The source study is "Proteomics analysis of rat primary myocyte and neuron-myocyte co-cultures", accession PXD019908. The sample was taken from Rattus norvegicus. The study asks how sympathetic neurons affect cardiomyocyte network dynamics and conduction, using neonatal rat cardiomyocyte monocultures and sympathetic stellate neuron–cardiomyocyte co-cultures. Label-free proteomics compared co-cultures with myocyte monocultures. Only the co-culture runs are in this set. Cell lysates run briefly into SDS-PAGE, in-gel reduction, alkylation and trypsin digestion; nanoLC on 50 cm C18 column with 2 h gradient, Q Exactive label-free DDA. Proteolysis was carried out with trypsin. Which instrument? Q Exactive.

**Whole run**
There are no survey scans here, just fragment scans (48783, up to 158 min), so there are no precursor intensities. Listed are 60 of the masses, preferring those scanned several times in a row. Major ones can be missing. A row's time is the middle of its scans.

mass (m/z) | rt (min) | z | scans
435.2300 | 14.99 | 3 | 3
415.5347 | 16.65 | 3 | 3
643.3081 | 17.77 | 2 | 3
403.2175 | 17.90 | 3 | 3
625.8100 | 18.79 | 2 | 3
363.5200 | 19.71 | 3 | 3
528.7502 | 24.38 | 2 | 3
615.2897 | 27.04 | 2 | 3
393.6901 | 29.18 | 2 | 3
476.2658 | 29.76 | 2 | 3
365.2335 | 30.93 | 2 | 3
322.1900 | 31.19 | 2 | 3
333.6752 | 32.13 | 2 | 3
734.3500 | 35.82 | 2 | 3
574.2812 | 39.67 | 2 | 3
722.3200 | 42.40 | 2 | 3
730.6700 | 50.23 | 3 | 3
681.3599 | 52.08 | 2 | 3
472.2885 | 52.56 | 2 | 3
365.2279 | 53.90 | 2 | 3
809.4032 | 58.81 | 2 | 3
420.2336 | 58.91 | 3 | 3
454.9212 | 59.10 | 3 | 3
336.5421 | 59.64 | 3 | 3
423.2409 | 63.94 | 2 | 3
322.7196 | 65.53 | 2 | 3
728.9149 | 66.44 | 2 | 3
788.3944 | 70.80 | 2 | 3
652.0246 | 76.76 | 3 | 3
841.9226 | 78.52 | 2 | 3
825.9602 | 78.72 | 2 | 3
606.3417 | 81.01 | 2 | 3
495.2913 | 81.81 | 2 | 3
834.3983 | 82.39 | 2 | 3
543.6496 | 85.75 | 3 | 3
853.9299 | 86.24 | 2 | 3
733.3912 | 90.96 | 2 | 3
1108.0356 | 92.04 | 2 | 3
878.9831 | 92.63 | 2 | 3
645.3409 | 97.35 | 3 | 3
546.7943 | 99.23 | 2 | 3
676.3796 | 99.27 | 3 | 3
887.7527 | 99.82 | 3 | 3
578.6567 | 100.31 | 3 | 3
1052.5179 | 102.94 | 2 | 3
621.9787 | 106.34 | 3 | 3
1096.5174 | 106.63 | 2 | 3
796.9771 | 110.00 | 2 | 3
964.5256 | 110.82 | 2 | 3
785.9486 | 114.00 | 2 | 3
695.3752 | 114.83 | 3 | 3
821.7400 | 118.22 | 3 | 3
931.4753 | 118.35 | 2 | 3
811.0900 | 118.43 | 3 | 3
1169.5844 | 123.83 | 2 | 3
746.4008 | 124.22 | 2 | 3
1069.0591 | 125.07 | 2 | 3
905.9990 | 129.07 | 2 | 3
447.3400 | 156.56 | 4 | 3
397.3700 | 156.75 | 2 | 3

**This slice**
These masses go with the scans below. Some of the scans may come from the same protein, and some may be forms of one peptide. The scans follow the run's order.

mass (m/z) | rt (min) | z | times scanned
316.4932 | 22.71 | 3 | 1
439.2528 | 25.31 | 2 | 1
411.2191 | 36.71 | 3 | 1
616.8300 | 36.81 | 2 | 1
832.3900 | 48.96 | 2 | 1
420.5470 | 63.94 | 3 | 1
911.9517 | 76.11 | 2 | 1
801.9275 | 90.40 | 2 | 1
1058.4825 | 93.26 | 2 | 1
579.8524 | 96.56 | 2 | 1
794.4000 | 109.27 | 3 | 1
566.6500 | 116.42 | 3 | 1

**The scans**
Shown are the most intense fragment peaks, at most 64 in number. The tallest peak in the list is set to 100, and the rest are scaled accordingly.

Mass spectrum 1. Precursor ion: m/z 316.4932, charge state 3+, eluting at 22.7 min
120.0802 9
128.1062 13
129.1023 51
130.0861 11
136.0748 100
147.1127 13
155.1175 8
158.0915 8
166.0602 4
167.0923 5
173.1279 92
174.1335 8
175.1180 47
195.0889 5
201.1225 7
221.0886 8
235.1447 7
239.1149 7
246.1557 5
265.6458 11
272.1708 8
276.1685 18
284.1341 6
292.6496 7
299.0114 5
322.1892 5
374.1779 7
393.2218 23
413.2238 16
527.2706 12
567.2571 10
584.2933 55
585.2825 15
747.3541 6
Candidate: TVYGNHTR, almost certain, 99%
From: Propionate--CoA ligase (Acss2, A0A8I6GJ11)
Identified fragments: 136.0748 immonium Y; 173.1279 a2+; 584.2933 y5+; 175.1180 y1+; 276.1685 y2+; 413.2238 y3+; 527.2706 y4+; 567.2571 y5-NH3+; 158.0915 y1-NH3+; 174.1335 a2+ M+1; 201.1225 b2+; 239.1149 int. HT; 374.1779 y6++; 292.6496 y5++; 284.1341 y5-NH3++; 747.3541 y6+

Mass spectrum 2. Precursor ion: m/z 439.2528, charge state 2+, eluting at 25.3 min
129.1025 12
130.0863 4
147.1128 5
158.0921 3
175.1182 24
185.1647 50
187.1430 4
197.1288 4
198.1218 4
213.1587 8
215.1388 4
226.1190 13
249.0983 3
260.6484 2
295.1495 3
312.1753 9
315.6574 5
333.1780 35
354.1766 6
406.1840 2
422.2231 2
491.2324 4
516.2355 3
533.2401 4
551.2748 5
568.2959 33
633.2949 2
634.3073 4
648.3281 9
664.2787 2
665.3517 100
Candidate: VLPQQHR, highly likely, 90%
From: E3 ubiquitin-protein ligase NEDD4 (Nedd4, Q62940)
Identified fragments: 665.3517 y5+; 185.1647 a2+; 333.1780 y5++; 568.2959 y4+; 175.1182 y1+; 226.1190 int. PQ; 648.3281 y5-NH3+; 312.1753 y2+; 213.1587 b2+; 354.1766 int. PQQ; 551.2748 y4-NH3+; 491.2324 int. PQQH; 198.1218 int. PQ-CO; 295.1495 y2-NH3+; 158.0921 y1-NH3+; 422.2231 y3-H2O+

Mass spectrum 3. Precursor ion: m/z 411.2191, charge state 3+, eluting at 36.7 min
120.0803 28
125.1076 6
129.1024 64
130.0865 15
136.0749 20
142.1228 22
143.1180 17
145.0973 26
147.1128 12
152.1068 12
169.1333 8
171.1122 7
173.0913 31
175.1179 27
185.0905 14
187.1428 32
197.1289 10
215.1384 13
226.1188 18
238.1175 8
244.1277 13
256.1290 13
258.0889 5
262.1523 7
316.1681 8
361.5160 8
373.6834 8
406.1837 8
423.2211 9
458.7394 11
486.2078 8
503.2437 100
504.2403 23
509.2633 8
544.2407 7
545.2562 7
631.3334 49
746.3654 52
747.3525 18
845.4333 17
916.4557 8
Candidate: LTTAVDKPC[Carbamidomethyl]AR, almost certain, 99%
From: Laminin subunit alpha-5 (Lama5, F1MAN8)
Identified fragments: 503.2437 y4+; 746.3654 y6+; 631.3334 y5+; 187.1428 a2+; 173.0913 int. TA; 175.1179 y1+; 145.0973 int. TA-CO; 845.4333 y7+; 143.1180 int. AV-CO; 244.1277 int. DK; 215.1384 b2+; 458.7394 y8++; 197.1289 b2-H2O+; 423.2211 y7++; 486.2078 y4-NH3+; 406.1837 y3+; 316.1681 y5++; 916.4557 y8+; 373.6834 y6++; 509.2633 y9++; 171.1122 int. AV; 258.0889 int. PC[Carbamidomethyl]

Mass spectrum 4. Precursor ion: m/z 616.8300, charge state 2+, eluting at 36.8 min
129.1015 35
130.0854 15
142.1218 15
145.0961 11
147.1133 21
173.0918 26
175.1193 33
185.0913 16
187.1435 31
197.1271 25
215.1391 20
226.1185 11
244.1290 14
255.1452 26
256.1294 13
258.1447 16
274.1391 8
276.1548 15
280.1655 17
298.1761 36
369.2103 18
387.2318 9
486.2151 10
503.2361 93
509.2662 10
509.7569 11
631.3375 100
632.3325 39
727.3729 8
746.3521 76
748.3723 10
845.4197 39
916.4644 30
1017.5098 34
Candidate: LTTAVDKPC[Carbamidomethyl]AR selected as M+1, almost certain, 99%
From: Laminin subunit alpha-5 (Lama5, F1MAN8)
Identified fragments: 631.3375 y5+; 503.2361 y4+; 746.3521 y6+; 845.4197 y7+; 298.1761 b3-H2O+; 1017.5098 y9+; 175.1193 y1+; 187.1435 a2+; 916.4644 y8+; 173.0918 int. TA; 197.1271 b2-H2O+; 215.1391 b2+; 369.2103 b4-H2O+; 244.1290 int. DK; 256.1294 int. TTA-H2O; 145.0961 int. TA-CO; 509.2662 y9++; 486.2151 y4-NH3+; 274.1391 int. TTA

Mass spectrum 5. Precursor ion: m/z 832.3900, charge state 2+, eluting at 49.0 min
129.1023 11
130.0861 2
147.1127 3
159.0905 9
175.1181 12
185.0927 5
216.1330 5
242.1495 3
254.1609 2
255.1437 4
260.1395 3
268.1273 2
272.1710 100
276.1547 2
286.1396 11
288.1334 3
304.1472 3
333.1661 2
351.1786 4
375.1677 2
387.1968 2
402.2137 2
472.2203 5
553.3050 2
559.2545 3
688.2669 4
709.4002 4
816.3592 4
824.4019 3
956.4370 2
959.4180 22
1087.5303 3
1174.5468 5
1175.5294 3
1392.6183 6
Candidate: TTTWSKPTMQDDPR, almost certain, 99%
From: E3 ubiquitin-protein ligase NEDD4 (Nedd4, Q62940)
Identified fragments: 272.1710 y2+; 959.4180 y8+; 175.1181 y1+; 286.1396 b3-H2O+; 159.0905 immonium W; 1392.6183 b12+; 216.1330 int. SK; 1174.5468 y10+; 185.0927 b2-H2O+; 472.2203 b4-H2O+; 255.1437 y2-NH3+; 1087.5303 y9+; 260.1395 int. TW-CO; 304.1472 b3+; 288.1334 int. TW; 559.2545 b5-H2O+; 375.1677 int. TWS; 387.1968 y3+; 254.1609 y2-H2O+; 276.1547 a3+; 402.2137 int. WSK

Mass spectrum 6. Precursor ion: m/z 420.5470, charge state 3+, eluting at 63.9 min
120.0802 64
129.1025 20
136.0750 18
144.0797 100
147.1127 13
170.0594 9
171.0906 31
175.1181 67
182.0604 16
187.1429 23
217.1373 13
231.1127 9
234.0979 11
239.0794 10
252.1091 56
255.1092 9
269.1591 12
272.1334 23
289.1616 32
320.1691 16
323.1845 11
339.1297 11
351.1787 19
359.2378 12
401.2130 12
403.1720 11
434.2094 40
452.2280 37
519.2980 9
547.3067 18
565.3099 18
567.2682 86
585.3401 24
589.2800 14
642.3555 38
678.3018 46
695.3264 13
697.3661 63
Candidate: GGHVTLQFMNR, almost certain, 99%
From: Laminin subunit alpha-5 (Lama5, F1MAN8)
Identified fragments: 567.2682 y4+; 175.1181 y1+; 120.0802 immonium F; 252.1091 b3+; 678.3018 y5-NH3+; 434.2094 b5-H2O+; 452.2280 b5+; 289.1616 y2+; 272.1334 y2-NH3+; 351.1787 b4+; 547.3067 b6-H2O+; 565.3099 b6+; 695.3264 y5+; 234.0979 b3-H2O+; 323.1845 a4+; 403.1720 y3-NH3+

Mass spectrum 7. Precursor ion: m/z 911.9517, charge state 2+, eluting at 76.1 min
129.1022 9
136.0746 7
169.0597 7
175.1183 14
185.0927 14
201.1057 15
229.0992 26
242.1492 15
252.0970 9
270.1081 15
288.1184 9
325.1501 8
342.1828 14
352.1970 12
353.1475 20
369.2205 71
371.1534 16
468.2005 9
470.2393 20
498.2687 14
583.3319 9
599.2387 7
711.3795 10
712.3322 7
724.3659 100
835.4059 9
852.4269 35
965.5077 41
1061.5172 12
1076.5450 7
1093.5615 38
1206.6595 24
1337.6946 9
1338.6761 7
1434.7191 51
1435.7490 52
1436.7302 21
Candidate: EGTTPMLQLQPEEPPR, almost certain, 99%
From: Laminin subunit alpha-5 (Lama5, F1MAN8)
Identified fragments: 724.3659 y6+; 369.2205 y3+; 1434.7191 y12+; 965.5077 y8+; 1093.5615 y9+; 852.4269 y7+; 229.0992 int. PM; 1206.6595 y10+; 371.1534 b4-H2O+; 270.1081 b3-H2O+; 242.1492 int. LQ; 201.1057 int. PM-CO; 498.2687 y4+; 342.1828 int. PML; 175.1183 y1+; 352.1970 y3-NH3+; 1337.6946 y11+; 468.2005 b5-H2O+; 583.3319 int. PMLQL; 288.1184 b3+; 835.4059 y7-NH3+; 1076.5450 y9-NH3+; 712.3322 b7-H2O+; 169.0597 b2-H2O+; 599.2387 b6-H2O+

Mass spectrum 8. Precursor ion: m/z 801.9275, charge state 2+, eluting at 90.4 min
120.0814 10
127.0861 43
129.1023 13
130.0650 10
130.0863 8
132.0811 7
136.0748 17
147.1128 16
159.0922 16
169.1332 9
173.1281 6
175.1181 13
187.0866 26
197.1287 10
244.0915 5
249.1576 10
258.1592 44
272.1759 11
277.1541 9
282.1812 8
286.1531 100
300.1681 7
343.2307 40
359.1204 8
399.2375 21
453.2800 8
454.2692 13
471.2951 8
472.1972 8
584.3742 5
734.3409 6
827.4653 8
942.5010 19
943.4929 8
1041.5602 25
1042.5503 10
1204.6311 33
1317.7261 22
Candidate: VWLYVDDQLQPVK, almost certain, 99%
From: Laminin subunit alpha-5 (Lama5, F1MAN8)
Identified fragments: 286.1531 b2+; 258.1592 a2+; 343.2307 y3+; 1204.6311 y10+; 1041.5602 y9+; 1317.7261 y11+; 399.2375 b3+; 942.5010 y8+; 136.0748 immonium Y; 159.0922 immonium W; 147.1128 y1+; 129.1023 y1-H2O+; 454.2692 y4-NH3+; 197.1287 int. PV; 277.1541 int. LY; 169.1332 int. PV-CO; 827.4653 y7+; 453.2800 y4-H2O+; 130.0863 y1-NH3+; 359.1204 int. DDQ; 471.2951 y4+; 584.3742 y5+; 244.0915 int. DQ

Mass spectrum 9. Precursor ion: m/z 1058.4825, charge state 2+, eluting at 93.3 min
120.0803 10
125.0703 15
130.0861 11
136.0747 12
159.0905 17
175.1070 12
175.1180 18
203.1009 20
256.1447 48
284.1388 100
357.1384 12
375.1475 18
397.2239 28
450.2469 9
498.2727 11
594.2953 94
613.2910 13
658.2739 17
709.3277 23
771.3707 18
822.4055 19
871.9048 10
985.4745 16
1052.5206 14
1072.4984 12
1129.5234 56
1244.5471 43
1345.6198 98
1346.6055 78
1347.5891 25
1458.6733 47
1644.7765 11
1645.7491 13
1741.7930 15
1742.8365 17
Candidate: TTGDPWLTDGSYLDGSGFAR, almost certain, 99%
From: Laminin subunit alpha-5 (Lama5, F1MAN8)
Identified fragments: 284.1388 int. PW; 1345.6198 y13+; 594.2953 y6+; 1129.5234 y11+; 256.1447 int. PW-CO; 1458.6733 y14+; 1244.5471 y12+; 397.2239 int. PWL; 709.3277 y7+; 203.1009 b2+; 822.4055 y8+; 375.1475 b4+; 175.1180 y1+; 771.3707 b7+; 658.2739 b6+; 159.0905 immonium W; 985.4745 y9+; 1741.7930 y16+; 613.2910 int. PWLTD; 1072.4984 y10+; 136.0747 immonium Y; 175.1070 a2+; 357.1384 b4-H2O+; 1644.7765 y15+; 120.0803 immonium F; 450.2469 y4+

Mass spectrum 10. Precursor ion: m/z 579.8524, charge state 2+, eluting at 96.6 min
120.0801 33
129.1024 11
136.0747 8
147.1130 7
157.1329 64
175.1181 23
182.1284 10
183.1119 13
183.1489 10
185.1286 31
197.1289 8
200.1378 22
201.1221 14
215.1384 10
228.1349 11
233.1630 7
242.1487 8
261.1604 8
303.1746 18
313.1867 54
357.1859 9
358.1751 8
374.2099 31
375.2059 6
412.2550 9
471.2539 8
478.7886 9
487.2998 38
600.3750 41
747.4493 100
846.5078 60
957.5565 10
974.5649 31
Candidate: AIQVFLLAGAR, almost certain, 99%
From: Laminin subunit alpha-5 (Lama5, F1MAN8)
Identified fragments: 747.4493 y7+; 157.1329 a2+; 846.5078 y8+; 313.1867 b3+; 600.3750 y6+; 487.2998 y5+; 120.0801 immonium F; 974.5649 y9+; 374.2099 y4+; 185.1286 b2+; 175.1181 y1+; 200.1378 int. QV-CO; 303.1746 y3+; 228.1349 int. QV; 957.5565 y9-NH3+; 412.2550 b4+; 357.1859 y4-NH3+; 242.1487 int. IQ; 261.1604 int. FL; 233.1630 int. FL-CO

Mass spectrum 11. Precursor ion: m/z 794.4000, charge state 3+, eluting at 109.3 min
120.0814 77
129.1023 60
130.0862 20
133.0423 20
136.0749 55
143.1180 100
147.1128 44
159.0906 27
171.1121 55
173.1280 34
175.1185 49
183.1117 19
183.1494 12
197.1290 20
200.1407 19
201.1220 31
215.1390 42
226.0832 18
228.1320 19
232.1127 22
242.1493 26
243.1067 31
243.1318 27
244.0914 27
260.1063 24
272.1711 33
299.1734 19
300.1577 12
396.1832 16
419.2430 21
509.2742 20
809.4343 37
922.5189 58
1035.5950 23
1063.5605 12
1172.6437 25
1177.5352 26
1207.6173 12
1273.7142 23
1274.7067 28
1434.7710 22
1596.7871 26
Candidate: GLQNLC[Carbamidomethyl]VYC[Carbamidomethyl]THILNLYFPR, almost certain, 99%
From: Metaxin-1 (Mtx1, A0A0G2JU49)
Identified fragments: 143.1180 a2+; 120.0814 immonium F; 922.5189 y7+; 136.0749 immonium Y; 171.1121 b2+; 175.1185 y1+; 809.4343 y6+; 272.1711 y2+; 243.1067 int. QN; 1274.7067 y10+ M+1; 1596.7871 y12+; 242.1493 int. LQ; 1172.6437 y9+; 260.1063 int. C[Carbamidomethyl]V; 1035.5950 y8+; 1273.7142 y10+; 232.1127 int. C[Carbamidomethyl]V-CO; 419.2430 y3+; 133.0423 immonium C(cam); 509.2742 b5-NH3+; 228.1320 int. NL; 299.1734 b3+; 200.1407 int. NL-CO; 396.1832 b4-NH3+

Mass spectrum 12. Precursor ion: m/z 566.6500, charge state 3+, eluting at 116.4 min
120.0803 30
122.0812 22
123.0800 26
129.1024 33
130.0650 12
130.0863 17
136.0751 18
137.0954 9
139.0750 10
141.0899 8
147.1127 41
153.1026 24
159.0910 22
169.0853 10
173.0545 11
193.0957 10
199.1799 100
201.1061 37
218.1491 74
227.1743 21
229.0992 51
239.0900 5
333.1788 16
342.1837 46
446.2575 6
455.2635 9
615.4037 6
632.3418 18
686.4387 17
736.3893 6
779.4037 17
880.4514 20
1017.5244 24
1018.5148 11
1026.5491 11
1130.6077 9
Candidate: LLPMLIHTFWIDAK, almost certain, 99%
From: Metaxin-1 (Mtx1, A0A0G2JU49)
Identified fragments: 199.1799 a2+; 218.1491 y2+; 229.0992 int. PM; 342.1837 int. LPM; 147.1127 y1+; 201.1061 int. PM-CO; 129.1024 y1-H2O+; 120.0803 immonium F; 1017.5244 y8+; 159.0910 immonium W; 227.1743 b2+; 880.4514 y7+; 632.3418 y5+; 130.0863 y1-NH3+; 779.4037 y6+; 333.1788 y3+; 1130.6077 y9+; 455.2635 b4+; 736.3893 y12++; 446.2575 y4+

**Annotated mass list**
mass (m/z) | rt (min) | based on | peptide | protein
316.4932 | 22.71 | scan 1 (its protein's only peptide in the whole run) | TVYGNHTR | Acss2 (rests on one peptide)
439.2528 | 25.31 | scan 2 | VLPQQHR | Nedd4
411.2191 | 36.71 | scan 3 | LTTAVDKPC[Carbamidomethyl]AR | Lama5
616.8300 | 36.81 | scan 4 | LTTAVDKPC[Carbamidomethyl]AR selected as M+1 | Lama5
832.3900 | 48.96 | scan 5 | TTTWSKPTMQDDPR | Nedd4
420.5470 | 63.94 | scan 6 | GGHVTLQFMNR | Lama5
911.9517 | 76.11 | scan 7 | EGTTPMLQLQPEEPPR | Lama5
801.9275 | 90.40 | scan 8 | VWLYVDDQLQPVK | Lama5
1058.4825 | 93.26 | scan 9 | TTGDPWLTDGSYLDGSGFAR | Lama5
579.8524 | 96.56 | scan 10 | AIQVFLLAGAR | Lama5
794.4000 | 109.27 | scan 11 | GLQNLC[Carbamidomethyl]VYC[Carbamidomethyl]THILNLYFPR | Mtx1
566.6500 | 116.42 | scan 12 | LLPMLIHTFWIDAK | Mtx1

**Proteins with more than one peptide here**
- Scans 2 and 5: 2 peptides of E3 ubiquitin-protein ligase NEDD4 (Nedd4, Q62940). These scans cover residues 136-142 and 427-440 of its 887 residues.
- Scans 3, 4, 6, 7, 8, 9 and 10: 6 peptides of Laminin subunit alpha-5 (Lama5, F1MAN8). These scans cover residues 2921-2931, 2934-2953, 3026-3036, 3178-3188, 3213-3225 and 3228-3243 of its 3713 residues.
- Scans 11 and 12: 2 peptides of Metaxin-1 (Mtx1, A0A0G2JU49). These scans cover residues 258-271 and 380-398 of its 472 residues.